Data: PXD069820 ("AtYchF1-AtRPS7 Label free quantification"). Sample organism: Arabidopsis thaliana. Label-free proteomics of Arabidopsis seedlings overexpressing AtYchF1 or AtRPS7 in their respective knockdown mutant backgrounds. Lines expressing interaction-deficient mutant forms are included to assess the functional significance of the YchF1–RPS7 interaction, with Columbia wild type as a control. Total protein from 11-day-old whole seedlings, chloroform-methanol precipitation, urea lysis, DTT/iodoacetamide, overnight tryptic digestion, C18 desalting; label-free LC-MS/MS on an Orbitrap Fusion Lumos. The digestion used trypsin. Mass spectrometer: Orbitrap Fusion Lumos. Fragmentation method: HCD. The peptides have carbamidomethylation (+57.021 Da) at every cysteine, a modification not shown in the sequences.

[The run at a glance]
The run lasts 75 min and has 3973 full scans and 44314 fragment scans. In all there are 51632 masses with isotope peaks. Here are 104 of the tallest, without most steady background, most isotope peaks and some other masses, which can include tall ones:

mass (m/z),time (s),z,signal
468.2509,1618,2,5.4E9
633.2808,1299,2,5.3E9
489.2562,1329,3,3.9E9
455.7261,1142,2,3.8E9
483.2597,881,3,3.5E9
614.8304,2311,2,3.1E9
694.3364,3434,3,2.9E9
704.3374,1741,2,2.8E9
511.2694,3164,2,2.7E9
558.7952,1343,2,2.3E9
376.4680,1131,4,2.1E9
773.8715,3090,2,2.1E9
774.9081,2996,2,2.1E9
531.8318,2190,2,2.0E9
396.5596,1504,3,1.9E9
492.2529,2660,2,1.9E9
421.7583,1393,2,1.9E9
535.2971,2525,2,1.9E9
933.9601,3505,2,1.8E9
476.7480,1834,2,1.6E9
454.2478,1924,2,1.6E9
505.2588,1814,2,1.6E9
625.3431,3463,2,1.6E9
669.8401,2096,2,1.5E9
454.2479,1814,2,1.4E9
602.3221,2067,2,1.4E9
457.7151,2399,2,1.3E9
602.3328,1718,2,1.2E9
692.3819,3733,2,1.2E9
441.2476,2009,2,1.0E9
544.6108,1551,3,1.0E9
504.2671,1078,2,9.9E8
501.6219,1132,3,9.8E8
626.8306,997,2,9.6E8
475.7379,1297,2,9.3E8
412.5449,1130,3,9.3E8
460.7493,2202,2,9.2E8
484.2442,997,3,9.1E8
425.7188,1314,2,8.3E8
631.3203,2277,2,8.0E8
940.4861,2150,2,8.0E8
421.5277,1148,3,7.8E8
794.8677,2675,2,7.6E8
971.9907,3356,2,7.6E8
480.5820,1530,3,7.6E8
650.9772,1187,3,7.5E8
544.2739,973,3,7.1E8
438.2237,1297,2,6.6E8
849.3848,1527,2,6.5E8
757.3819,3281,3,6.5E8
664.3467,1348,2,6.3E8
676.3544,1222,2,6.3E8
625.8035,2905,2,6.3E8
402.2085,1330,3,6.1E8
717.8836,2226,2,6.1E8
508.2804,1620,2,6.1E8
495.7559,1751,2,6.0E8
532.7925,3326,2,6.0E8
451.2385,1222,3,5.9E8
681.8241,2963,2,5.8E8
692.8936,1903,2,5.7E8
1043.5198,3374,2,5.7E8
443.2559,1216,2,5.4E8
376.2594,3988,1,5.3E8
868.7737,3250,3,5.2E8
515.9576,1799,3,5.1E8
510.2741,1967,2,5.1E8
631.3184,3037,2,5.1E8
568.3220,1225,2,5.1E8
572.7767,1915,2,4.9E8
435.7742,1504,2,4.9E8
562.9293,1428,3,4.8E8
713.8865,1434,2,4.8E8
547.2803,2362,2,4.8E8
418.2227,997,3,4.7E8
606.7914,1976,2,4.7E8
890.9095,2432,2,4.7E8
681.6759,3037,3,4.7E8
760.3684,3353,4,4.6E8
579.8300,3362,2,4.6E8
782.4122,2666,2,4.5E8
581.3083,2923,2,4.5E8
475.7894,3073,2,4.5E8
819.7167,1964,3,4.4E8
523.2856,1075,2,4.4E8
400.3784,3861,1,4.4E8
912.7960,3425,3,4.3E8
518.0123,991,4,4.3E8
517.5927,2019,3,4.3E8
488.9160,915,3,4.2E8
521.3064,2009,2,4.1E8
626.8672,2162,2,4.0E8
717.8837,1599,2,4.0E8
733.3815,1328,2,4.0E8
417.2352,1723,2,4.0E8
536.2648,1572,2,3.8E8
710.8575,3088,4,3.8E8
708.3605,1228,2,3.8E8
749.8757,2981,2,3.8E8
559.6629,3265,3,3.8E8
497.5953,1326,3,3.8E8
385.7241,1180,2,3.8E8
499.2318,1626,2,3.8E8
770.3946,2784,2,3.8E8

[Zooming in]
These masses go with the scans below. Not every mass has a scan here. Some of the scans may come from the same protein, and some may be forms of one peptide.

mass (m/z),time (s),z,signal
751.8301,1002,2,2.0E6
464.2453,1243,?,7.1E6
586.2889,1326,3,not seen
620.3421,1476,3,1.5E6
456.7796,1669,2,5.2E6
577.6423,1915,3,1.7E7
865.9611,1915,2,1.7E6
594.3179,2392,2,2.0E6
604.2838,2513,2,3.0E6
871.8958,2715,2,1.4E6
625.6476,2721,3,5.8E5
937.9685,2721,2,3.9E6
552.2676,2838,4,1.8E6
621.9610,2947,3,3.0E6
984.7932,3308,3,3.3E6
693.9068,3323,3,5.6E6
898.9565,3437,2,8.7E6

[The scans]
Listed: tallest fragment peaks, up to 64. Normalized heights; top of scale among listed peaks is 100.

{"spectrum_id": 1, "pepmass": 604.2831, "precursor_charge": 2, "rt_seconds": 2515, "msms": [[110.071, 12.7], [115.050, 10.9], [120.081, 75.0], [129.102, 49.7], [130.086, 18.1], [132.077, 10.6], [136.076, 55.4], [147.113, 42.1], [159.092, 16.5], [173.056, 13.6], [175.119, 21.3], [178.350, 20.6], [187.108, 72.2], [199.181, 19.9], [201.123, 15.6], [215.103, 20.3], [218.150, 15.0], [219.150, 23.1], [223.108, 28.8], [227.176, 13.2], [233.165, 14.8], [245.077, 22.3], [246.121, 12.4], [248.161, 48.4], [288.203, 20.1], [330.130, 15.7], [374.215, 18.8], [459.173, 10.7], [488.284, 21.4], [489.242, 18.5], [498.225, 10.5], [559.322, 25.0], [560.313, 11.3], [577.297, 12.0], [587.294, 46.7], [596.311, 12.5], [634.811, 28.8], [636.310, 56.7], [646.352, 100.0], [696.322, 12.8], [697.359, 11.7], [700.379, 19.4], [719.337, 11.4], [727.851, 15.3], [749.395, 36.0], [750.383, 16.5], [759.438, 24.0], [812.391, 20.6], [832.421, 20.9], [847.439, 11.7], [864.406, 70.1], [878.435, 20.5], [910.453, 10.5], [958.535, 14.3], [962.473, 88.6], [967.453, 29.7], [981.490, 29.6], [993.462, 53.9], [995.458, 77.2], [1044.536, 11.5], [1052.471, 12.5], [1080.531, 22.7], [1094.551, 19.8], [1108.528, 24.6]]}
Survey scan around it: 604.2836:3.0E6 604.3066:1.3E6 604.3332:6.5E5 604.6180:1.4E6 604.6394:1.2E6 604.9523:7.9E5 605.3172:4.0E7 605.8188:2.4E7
Peak identities:
  175.119 y1 +R
  374.215 y3 +QA
  489.242 y4 +D
  636.310 y5 +F
  749.395 y6 +L
  878.435 y7 +E
  993.462 y8 +D
  215.103 b2 +DV
  330.130 b3 +D
  459.173 b4 +E
  187.108 a2
  120.081 imm(F)
Best candidate: DVDELFDQAR
Conf.: secure
Not ruled out: none close

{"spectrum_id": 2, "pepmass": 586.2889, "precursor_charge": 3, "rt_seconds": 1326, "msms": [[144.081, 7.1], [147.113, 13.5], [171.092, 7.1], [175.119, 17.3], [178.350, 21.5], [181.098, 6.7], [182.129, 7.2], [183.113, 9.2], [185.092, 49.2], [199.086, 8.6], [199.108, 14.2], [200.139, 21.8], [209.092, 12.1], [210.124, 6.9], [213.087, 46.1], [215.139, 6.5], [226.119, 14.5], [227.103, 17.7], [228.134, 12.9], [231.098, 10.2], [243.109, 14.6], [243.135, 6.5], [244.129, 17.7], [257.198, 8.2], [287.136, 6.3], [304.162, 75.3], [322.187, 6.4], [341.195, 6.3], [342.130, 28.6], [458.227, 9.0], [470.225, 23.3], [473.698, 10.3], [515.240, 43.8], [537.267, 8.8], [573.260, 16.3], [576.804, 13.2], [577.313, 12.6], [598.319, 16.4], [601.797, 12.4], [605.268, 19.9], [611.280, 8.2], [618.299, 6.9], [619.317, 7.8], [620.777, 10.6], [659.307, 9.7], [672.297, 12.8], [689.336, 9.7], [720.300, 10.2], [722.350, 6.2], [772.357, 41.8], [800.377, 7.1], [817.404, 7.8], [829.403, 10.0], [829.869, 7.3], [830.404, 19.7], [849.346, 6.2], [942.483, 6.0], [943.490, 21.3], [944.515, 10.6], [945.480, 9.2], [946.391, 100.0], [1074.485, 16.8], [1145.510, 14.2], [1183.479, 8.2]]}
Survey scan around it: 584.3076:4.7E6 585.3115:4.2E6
Peak identities:
  147.113 y1 +K
  341.195 y3 +HG
  618.299 y5 +NY
  689.336 y6 +A
  227.103 b2 +EP
  209.092 b2-18
  199.108 a2
Best candidate: EPTELEIQQANYHGK
Conf.: probable
Not ruled out: none close

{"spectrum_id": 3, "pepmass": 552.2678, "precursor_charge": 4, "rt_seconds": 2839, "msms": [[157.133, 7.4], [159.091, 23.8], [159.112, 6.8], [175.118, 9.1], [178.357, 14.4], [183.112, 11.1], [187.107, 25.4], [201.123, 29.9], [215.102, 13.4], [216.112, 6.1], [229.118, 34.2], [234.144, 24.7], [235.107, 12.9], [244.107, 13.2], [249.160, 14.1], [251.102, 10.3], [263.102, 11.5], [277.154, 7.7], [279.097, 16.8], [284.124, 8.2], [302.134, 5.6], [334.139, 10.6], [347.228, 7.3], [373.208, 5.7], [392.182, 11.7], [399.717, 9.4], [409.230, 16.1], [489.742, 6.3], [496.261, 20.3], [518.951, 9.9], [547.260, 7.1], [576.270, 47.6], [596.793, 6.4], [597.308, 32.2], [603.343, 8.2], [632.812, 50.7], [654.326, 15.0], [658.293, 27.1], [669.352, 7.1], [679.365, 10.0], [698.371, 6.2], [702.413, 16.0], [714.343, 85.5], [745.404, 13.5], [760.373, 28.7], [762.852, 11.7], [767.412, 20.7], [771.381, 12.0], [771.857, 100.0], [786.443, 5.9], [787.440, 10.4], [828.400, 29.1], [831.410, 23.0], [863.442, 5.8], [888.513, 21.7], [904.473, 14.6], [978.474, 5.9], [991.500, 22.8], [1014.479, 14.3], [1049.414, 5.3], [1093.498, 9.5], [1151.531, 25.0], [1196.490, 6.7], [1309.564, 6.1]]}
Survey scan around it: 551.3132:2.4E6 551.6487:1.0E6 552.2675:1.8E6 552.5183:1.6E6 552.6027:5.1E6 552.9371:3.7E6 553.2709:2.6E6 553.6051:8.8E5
Peak identities:
  175.118 y1 +R
  409.230 y3 +PH
  496.261 y4 +S
  597.308 y5 +T
  760.373 y6 +Y
  831.410 y7 +A
  978.474 y8 +F
  489.742 y8(2+)
  1093.498 y9 +D
  547.260 y9(2+)
  596.793 y10(2+) +V
  658.293 b5
  771.381 b6 +L
  828.400 b7 +G
  1014.479 b8 +W
  334.139 DFA internal
  159.091 imm(W)
Best candidate: WRGEELGWVDFAYTSPHR
Conf.: secure
Not ruled out: none close
Further peaks fit a co-eluting peptide: IDYLCSHLCFLSK [z=3] - b2 229.118, y2 234.144, y3 347.228, b3 392.182, y5 654.326, y6 767.412, y7 904.473, y8 991.500, y9 1151.531, b10 1309.564

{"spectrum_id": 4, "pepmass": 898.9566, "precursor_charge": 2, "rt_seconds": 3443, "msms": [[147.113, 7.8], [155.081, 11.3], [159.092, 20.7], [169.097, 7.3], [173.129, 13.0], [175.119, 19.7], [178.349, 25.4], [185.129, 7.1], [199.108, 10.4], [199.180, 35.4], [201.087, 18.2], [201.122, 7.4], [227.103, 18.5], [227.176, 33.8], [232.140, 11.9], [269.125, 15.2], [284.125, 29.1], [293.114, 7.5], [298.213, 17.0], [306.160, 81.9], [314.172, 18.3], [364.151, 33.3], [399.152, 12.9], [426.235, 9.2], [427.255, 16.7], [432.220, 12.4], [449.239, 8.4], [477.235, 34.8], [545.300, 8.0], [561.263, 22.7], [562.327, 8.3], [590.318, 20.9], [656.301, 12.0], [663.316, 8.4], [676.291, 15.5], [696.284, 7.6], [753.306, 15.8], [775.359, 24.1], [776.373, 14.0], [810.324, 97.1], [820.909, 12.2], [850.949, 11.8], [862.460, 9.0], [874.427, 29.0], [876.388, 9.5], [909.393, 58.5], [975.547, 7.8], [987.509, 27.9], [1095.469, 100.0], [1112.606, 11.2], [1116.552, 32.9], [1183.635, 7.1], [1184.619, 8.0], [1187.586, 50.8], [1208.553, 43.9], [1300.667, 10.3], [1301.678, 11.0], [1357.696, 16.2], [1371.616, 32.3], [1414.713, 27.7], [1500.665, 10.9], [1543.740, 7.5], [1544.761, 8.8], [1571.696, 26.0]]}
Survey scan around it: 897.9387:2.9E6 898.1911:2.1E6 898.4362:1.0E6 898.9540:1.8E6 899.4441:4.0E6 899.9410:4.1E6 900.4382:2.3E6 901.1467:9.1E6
Peak identities:
  175.119 y1 +R
  232.140 y2 +G
  432.220 y4 +AE
  561.263 y5 +E
  676.291 y6 +D
  775.359 y7 +V
  874.427 y8 +V
  987.509 y9 +L
  1116.552 y10 +E
  1187.586 y11 +A
  1300.667 y12 +L
  1357.696 y13 +G
  1414.713 y14 +G
  820.909 y16(2+) +PE
  284.125 GPE internal
  314.172 LAE internal
  427.255 LAEL internal
  1301.678 y12 isotope
Best candidate: VGPEGGLAELVVDEAEGR
Conf.: secure
Not ruled out: none close

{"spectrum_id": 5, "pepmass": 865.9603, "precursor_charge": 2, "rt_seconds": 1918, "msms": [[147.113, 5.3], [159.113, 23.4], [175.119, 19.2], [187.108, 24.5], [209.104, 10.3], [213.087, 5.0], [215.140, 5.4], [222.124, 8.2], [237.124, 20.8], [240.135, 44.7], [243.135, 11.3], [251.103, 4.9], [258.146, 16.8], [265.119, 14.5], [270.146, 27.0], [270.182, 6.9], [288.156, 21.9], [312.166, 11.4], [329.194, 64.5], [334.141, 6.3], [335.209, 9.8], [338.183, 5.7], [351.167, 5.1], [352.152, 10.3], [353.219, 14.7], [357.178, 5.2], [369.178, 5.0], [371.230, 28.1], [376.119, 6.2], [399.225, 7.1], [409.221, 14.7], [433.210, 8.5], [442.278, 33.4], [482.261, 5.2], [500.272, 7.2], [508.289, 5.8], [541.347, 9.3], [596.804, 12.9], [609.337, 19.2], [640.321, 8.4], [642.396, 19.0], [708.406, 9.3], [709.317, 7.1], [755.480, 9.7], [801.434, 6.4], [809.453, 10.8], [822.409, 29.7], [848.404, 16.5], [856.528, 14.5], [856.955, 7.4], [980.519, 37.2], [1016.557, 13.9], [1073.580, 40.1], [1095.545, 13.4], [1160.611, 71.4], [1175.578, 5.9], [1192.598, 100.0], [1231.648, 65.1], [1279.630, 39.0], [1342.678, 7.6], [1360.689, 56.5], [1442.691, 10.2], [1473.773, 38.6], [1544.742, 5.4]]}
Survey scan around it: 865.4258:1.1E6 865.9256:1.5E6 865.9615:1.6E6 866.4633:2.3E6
Peak identities:
  175.119 y1 +R
  329.194 y3 +PG
  442.278 y4 +L
  541.347 y5 +V
  642.396 y6 +T
  755.480 y7 +L
  856.528 y8 +T
  1016.557 y9 +C
  1073.580 y10 +G
  1160.611 y11 +S
  1231.648 y12 +A
  1360.689 y13 +E
  1473.773 y14 +L
  801.434 y15(2+) +K
  258.146 b2 +EK
  371.230 b3 +L
  500.272 b4 +E
  312.166 y3-17
  1342.678 y13-18
  240.135 b2-18
  353.219 b3-18
  482.261 b4-18
  856.955 precursor-18(2+)
  215.140 TL internal
  243.135 LE internal
Best candidate: EKLEASGCTLTVLPGR
Conf.: secure
Not ruled out: none close

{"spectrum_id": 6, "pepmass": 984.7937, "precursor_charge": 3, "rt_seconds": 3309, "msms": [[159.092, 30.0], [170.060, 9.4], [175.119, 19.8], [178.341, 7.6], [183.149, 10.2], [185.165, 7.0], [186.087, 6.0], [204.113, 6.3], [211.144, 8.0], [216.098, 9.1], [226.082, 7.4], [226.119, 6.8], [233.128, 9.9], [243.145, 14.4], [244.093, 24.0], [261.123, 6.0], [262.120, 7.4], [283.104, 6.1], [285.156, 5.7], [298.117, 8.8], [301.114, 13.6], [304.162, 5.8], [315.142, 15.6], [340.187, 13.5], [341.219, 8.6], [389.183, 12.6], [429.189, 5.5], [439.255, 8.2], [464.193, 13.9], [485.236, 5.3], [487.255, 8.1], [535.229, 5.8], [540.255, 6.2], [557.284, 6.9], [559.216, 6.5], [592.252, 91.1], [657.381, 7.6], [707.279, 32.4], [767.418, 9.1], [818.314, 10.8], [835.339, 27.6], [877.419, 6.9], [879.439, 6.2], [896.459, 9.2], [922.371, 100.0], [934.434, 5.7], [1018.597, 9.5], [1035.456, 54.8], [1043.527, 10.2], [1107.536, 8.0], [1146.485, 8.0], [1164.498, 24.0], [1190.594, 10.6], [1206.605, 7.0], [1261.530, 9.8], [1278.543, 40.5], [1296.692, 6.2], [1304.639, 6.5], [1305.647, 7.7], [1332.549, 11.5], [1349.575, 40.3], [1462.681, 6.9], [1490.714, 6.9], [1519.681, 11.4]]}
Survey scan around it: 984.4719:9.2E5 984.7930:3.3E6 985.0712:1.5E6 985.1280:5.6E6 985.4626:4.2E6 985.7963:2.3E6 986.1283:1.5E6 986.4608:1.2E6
Peak identities:
  175.119 y1 +R
  304.162 y2 +E
  464.193 y3 +C
  535.229 y4 +A
  592.252 y5 +G
  707.279 y6 +D
  835.339 y7 +Q
  922.371 y8 +S
  1035.456 y9 +L
  1164.498 y10 +E
  1278.543 y11 +N
  1349.575 y12 +A
  1519.681 y14 +GL
  315.142 b2 +WQ
  429.189 b3 +N
  557.284 b4 +K
  767.418 b6 +PI
  896.459 b7 +E
  1043.527 b8 +F
  1190.594 b9 +F
  1304.639 b10 +N
  1490.714 b12 +EG
  818.314 y7-17
  1146.485 y10-18
  1332.549 y12-17
  298.117 b2-17
  540.255 b4-17
  879.439 b7-17
  183.149 PI-28 internal
  186.087 AN internal
  211.144 PI internal
  216.098 SQ internal
  226.082 NE-18 internal
  243.145 NK internal
  244.093 NE internal
  262.120 FN internal
  283.104 NEG-18 internal
  301.114 NEG internal
  340.187 PIE internal
  487.255 PIEF internal
  159.092 imm(W)
  1305.647 b10 isotope
Best candidate: WQNKPIEFFNEGLANELSQDGACER
Conf.: secure
Not ruled out: none close

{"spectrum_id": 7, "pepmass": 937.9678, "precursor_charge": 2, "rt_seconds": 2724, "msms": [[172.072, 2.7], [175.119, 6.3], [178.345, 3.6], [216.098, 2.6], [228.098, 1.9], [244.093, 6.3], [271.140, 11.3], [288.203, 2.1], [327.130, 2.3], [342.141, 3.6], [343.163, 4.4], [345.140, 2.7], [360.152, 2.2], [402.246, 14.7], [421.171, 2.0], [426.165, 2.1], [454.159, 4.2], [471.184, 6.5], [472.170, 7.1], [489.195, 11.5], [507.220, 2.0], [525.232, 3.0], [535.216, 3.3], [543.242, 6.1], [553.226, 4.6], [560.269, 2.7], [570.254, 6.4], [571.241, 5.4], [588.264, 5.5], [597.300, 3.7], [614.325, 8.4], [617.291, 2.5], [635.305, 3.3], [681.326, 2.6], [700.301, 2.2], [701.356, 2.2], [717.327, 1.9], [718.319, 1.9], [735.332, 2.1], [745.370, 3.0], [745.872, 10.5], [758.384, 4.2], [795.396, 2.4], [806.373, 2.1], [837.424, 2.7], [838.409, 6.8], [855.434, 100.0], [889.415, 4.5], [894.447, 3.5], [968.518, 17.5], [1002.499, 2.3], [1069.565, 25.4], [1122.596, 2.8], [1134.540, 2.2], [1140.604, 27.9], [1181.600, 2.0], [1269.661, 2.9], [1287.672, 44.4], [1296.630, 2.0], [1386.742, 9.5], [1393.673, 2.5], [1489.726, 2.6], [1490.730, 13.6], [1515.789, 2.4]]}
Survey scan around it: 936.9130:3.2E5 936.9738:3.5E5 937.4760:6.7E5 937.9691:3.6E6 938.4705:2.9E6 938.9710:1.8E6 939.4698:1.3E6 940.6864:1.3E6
Peak identities:
  175.119 y1 +R
  288.203 y2 +I
  402.246 y3 +N
  614.325 y5 +PD
  701.356 y6 +S
  758.384 y7 +G
  855.434 y8 +P
  968.518 y9 +L
  1069.565 y10 +T
  1140.604 y11 +A
  1287.672 y12 +F
  1386.742 y13 +V
  1515.789 y14 +E
  894.447 y17(2+) +GTN
  360.152 b4
  489.195 b5 +E
  588.264 b6 +V
  735.332 b7 +F
  806.373 b8 +A
  597.300 y5-17
  837.424 y8-18
  838.409 y8-17
  1122.596 y11-18
  1269.661 y12-18
  228.098 b3-18
  342.141 b4-18
  471.184 b5-18
  472.170 b5-17
  570.254 b6-18
  571.241 b6-17
  717.327 b7-18
  889.415 b9-18
  1002.499 b10-18
  560.269 a6
  216.098 TN internal
  244.093 NE internal
  327.130 PDN internal
  343.163 NEV internal
  345.140 TNE internal
Best candidate: SGTNEVFATLPGSPDNIR
Conf.: secure
Not ruled out: none close

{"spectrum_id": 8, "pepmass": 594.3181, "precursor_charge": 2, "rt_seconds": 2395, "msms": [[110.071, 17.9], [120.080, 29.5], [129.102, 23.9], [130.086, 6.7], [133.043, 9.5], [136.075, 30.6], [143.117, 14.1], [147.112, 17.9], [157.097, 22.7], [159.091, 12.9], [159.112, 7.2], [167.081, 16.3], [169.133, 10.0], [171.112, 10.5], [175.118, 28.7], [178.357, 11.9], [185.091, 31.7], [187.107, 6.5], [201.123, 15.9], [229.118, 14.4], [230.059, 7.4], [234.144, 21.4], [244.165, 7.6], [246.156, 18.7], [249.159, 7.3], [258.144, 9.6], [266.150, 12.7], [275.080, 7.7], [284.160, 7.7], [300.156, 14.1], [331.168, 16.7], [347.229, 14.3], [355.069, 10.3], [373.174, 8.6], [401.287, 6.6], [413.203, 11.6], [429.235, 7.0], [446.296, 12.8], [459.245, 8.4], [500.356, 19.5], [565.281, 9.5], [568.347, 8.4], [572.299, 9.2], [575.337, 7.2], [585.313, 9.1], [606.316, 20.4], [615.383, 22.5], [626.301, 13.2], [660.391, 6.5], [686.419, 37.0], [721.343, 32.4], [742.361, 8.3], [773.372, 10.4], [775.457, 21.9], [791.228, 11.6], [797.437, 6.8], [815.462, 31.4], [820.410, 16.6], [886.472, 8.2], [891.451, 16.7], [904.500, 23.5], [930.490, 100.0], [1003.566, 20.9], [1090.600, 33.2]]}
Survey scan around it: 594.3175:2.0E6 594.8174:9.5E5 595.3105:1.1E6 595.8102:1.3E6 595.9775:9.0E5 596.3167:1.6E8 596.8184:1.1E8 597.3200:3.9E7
Peak identities:
  175.118 y1 +R
  401.287 y3 +LI
  500.356 y4 +V
  615.383 y5 +D
  686.419 y6 +A
  815.462 y7 +E
  930.490 y8 +D
  258.144 b3 +SGI
  373.174 b4 +D
  585.313 precursor-18(2+)
Best candidate: SGIDEADVLIR
Conf.: secure
Not ruled out: none close

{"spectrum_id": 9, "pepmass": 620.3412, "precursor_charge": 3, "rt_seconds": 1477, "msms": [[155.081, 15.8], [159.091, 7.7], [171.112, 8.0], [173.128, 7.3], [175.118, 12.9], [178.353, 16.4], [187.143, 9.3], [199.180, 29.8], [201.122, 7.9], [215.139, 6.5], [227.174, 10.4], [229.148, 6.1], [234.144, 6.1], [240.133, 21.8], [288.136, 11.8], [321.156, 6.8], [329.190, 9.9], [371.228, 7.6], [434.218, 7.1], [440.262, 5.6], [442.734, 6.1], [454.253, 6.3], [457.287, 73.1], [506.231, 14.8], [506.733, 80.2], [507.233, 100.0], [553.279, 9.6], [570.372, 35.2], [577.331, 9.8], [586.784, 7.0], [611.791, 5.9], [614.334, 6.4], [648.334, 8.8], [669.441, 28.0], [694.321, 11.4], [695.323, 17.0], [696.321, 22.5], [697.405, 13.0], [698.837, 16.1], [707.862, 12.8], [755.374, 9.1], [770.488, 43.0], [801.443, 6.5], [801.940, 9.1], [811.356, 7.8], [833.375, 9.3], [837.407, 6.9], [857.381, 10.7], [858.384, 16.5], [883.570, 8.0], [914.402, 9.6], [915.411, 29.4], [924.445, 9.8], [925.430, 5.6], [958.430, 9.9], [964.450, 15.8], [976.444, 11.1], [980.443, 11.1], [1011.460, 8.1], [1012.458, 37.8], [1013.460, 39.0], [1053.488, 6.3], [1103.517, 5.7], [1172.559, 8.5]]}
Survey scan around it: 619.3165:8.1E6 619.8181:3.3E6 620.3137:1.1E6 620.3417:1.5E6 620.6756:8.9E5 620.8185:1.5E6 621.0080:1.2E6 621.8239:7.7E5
Relative to scan 5, this peptide measures about 128.10 Da heavier. Recurring here: scan 5's b3. Moved by the same mass: scan 5's y3 to 457.287 (y4 here), y4 to 570.372 (y5 here), y5 to 669.441 (y6 here), y6 to 770.488 (y7 here), y7 to 883.570 (y8 here).
Peak identities:
  457.287 y4
  229.148 y4(2+)
  570.372 y5 +L
  669.441 y6 +V
  770.488 y7 +T
  883.570 y8 +L
  801.443 y15(2+)
  371.228 b3 +EKL
  976.444 b9
  440.262 y4-17
  240.133 b2-18
  857.381 b8-18
  958.430 b9-18
  1172.559 b11-18
  586.784 b11-18(2+)
  614.334 precursor-18(3+)
  801.940 y15(2+) isotope
Best candidate: EKLEASGCTLTVLPGRK
Conf.: probable
Not ruled out: none close

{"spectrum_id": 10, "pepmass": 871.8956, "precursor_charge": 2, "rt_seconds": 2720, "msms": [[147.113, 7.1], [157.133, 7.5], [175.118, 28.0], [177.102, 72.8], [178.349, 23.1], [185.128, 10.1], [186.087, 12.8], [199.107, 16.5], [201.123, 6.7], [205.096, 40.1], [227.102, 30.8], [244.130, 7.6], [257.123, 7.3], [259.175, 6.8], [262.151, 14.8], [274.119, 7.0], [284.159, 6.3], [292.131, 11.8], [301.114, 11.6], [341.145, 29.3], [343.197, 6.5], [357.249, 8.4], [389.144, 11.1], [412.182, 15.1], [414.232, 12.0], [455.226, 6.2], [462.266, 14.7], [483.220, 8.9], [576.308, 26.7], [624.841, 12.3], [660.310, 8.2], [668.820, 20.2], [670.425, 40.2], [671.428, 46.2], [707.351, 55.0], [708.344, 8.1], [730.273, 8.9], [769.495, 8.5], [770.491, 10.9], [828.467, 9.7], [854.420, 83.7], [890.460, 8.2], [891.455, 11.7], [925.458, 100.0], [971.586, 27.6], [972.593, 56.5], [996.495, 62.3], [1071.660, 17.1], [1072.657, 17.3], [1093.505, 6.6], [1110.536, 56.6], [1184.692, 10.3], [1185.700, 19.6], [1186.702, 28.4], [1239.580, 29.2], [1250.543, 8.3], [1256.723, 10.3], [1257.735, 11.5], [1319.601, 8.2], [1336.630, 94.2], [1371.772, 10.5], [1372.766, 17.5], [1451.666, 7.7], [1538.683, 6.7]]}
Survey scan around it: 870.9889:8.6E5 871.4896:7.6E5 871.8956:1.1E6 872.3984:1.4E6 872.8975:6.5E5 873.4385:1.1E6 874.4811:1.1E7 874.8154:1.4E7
Peak identities:
  175.118 y1 +R
  262.151 y2 +S
  462.266 y4 +SI
  576.308 y5 +N
  707.351 y6 +M
  854.420 y7 +F
  925.458 y8 +A
  996.495 y9 +A
  1110.536 y10 +N
  1239.580 y11 +E
  1336.630 y12 +P
  668.820 y12(2+)
  1451.666 y13 +D
  1538.683 y14 +S
  205.096 b2 +GF
  292.131 b3 +S
  1093.505 y10-17
  1319.601 y12-17
  660.310 y12-17(2+)
  274.119 b3-18
  389.144 b4-18
  730.273 b7-17
  177.102 a2
  186.087 NA internal
  199.107 PE-28 internal
  201.123 SI internal
  227.102 PE internal
  257.123 NAA internal
  341.145 PEN internal
  412.182 PENA internal
  483.220 PENAA internal
Best candidate: GFSDPENAAFMNSISR
Conf.: secure
Not ruled out: none close

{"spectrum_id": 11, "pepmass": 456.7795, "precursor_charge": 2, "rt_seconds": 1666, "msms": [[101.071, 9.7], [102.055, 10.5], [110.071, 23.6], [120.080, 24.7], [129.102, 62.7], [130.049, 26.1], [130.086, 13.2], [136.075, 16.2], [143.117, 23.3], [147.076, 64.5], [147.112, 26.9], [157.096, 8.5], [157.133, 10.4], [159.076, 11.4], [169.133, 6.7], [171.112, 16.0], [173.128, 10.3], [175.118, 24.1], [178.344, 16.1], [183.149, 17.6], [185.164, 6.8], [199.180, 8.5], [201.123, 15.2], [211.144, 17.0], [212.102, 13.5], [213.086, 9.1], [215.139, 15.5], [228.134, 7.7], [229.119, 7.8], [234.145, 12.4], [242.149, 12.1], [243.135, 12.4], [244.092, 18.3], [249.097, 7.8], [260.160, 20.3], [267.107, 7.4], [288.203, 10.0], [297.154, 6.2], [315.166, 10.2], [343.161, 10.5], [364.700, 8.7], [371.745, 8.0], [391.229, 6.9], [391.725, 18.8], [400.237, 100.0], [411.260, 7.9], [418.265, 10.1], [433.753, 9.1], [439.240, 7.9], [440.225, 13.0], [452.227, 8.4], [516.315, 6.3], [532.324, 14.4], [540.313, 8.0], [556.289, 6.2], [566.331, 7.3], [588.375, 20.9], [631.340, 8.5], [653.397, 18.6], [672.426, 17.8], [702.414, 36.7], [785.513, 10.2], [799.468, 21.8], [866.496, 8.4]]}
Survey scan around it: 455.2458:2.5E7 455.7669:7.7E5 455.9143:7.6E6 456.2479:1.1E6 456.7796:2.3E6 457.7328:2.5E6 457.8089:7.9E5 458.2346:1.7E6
Peak identities:
  147.112 y1 +K
  234.145 y2 +S
  418.265 y4 +AL
  588.375 y6 +GL
  702.414 y7 +N
  799.468 y8 +P
  400.237 y8(2+)
  211.144 b2 +LP
  566.331 b6
  129.102 y1-18
  130.086 y1-17
  201.123 y4-17(2+)
  391.229 y8-18(2+)
  391.725 y8-17(2+)
  183.149 a2
  242.149 GLA internal
Best candidate: LPNGLALSK
Conf.: secure
Not ruled out: none close

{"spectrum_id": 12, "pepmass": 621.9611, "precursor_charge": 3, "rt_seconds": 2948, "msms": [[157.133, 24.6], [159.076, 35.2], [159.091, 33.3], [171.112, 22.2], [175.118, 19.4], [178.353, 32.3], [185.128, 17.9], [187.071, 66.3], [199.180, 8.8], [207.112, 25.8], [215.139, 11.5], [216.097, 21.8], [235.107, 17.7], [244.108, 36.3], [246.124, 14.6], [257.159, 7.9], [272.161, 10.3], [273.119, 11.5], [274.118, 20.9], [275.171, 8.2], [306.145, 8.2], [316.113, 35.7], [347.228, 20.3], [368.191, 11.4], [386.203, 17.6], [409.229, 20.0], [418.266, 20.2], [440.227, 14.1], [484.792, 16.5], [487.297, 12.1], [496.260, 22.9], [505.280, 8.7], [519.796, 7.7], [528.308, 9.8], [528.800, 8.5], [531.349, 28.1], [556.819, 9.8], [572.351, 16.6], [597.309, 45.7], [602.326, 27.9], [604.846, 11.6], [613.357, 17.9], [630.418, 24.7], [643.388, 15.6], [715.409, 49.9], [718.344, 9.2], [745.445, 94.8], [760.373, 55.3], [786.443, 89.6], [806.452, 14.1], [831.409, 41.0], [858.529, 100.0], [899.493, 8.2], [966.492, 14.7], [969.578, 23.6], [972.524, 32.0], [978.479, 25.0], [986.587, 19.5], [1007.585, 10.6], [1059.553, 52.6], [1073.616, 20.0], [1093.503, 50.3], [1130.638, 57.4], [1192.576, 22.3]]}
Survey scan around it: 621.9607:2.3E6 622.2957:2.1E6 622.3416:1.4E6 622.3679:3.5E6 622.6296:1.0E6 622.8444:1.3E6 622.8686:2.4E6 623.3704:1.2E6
Compared with scan 3, the neutral mass is about 342.18 Da lighter. The peaks in common include that scan's y1, y3, y4, y5, y6, y7, y8 and y9. Shifted by that mass: that scan's b5 to 316.113 (b3 here).
Peak identities:
  175.118 y1 +R
  409.229 y3 +PH
  496.260 y4 +S
  597.309 y5 +T
  760.373 y6 +Y
  831.409 y7 +A
  978.479 y8 +F
  1093.503 y9 +D
  1192.576 y10 +V
  718.344 y12(2+) +GW
  187.071 b2 +GE
  316.113 b3 +E
  159.076 a2
  159.091 imm(W)
Best candidate: GEELGWVDFAYTSPHR
Conf.: secure
Not ruled out: none close
Further peaks fit a co-eluting peptide: LGSQLDVLASIK [z=2] - b2 171.112, y3 347.228, b4 386.203, y4 418.266, y5 531.349, y6 630.418, y7 745.445, y8 858.529, y9 986.587, y10 1073.616, y11 1130.638

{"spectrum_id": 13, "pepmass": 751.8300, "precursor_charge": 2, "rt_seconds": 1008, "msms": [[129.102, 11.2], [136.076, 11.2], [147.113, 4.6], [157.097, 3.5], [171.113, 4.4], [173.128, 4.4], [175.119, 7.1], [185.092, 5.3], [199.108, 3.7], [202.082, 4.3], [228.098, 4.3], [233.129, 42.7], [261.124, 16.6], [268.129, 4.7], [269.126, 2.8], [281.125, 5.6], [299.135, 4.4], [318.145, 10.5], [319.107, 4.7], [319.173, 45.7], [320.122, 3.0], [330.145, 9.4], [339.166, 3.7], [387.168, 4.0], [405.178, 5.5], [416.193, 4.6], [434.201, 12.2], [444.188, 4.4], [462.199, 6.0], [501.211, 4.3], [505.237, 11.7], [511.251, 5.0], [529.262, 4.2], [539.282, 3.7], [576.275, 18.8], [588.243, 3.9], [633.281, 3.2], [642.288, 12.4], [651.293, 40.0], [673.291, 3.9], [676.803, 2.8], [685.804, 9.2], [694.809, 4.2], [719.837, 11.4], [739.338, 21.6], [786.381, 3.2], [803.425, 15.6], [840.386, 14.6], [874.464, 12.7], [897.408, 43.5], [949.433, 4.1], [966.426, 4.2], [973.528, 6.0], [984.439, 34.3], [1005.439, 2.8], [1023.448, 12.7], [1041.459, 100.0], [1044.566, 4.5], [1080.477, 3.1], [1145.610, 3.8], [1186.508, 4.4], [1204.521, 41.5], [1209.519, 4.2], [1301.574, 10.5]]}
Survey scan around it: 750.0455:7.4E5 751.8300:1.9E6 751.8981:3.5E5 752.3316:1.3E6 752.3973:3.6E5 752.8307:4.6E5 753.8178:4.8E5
Peak identities:
  175.119 y1 +R
  319.173 y3 +GS
  434.201 y4 +D
  505.237 y5 +A
  576.275 y6 +A
  739.338 y7 +Y
  840.386 y8 +T
  897.408 y9 +G
  984.439 y10 +S
  1041.459 y11 +G
  1204.521 y12 +Y
  1301.574 y13 +P
  651.293 y13(2+)
  694.809 y14(2+) +S
  202.082 b3 +GGS
  299.135 b4 +P
  462.199 b5 +Y
  416.193 y4-18
  966.426 y10-18
  1023.448 y11-18
  1186.508 y12-18
  642.288 y13-18(2+)
  685.804 y14-18(2+)
  281.125 b4-18
  444.188 b5-18
  501.211 b6-18
  588.243 b7-18
  157.097 SP-28 internal
  185.092 SP internal
  233.129 PY-28 internal
  261.124 PY internal
  318.145 PYG internal
  405.178 GSPY internal
  136.076 imm(Y)
Best candidate: GGSPYGSGTYAADGSR
Conf.: secure
Not ruled out: none close

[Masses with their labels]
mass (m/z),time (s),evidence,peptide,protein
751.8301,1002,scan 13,GGSPYGSGTYAADGSR,At5g58800
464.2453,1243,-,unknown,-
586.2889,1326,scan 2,EPTELEIQQANYHGK,At5g58800
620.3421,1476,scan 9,EKLEASGCTLTVLPGRK,RPL15
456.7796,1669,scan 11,LPNGLALSK,SSL8
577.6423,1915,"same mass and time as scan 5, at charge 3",EKLEASGCTLTVLPGR,RPL15
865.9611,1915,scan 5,EKLEASGCTLTVLPGR,RPL15
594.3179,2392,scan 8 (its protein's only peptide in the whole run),SGIDEADVLIR,VTI12 (rests on one peptide)
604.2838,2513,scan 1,DVDELFDQAR,PUX5
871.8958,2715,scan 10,GFSDPENAAFMNSISR,PUX5
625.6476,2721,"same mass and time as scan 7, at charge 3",SGTNEVFATLPGSPDNIR,SSL8
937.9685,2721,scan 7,SGTNEVFATLPGSPDNIR,SSL8
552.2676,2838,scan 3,WRGEELGWVDFAYTSPHR,SSL8
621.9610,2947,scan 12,GEELGWVDFAYTSPHR,SSL8
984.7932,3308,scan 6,WQNKPIEFFNEGLANELSQDGACER,PIFI
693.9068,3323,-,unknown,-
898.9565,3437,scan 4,VGPEGGLAELVVDEAEGR,SSL8

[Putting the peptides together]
- Scans 1 and 10: 2 peptides of Plant UBX domain-containing protein 5 (PUX5, Q7Y175). These scans cover residues 178-187 and 252-267 of its 421 residues.
- Scans 2 and 13: 2 peptides of Probable NAD(P)H dehydrogenase (quinone) FQR1-like 3 (At5g58800, Q9LUX9). These scans cover residues 162-192 of its 207 residues.
- Scans 3, 4, 7, 11 and 12: 5 peptides of Protein STRICTOSIDINE SYNTHASE-LIKE 8 (SSL8, Q9M1J7). These scans cover residues 79-96, 135-152, 215-223 and 248-265 of its 376 residues.
- Scans 5 and 9: 2 peptides of Large ribosomal subunit protein uL15c (RPL15, P25873). These scans cover residues 224-240 of its 277 residues.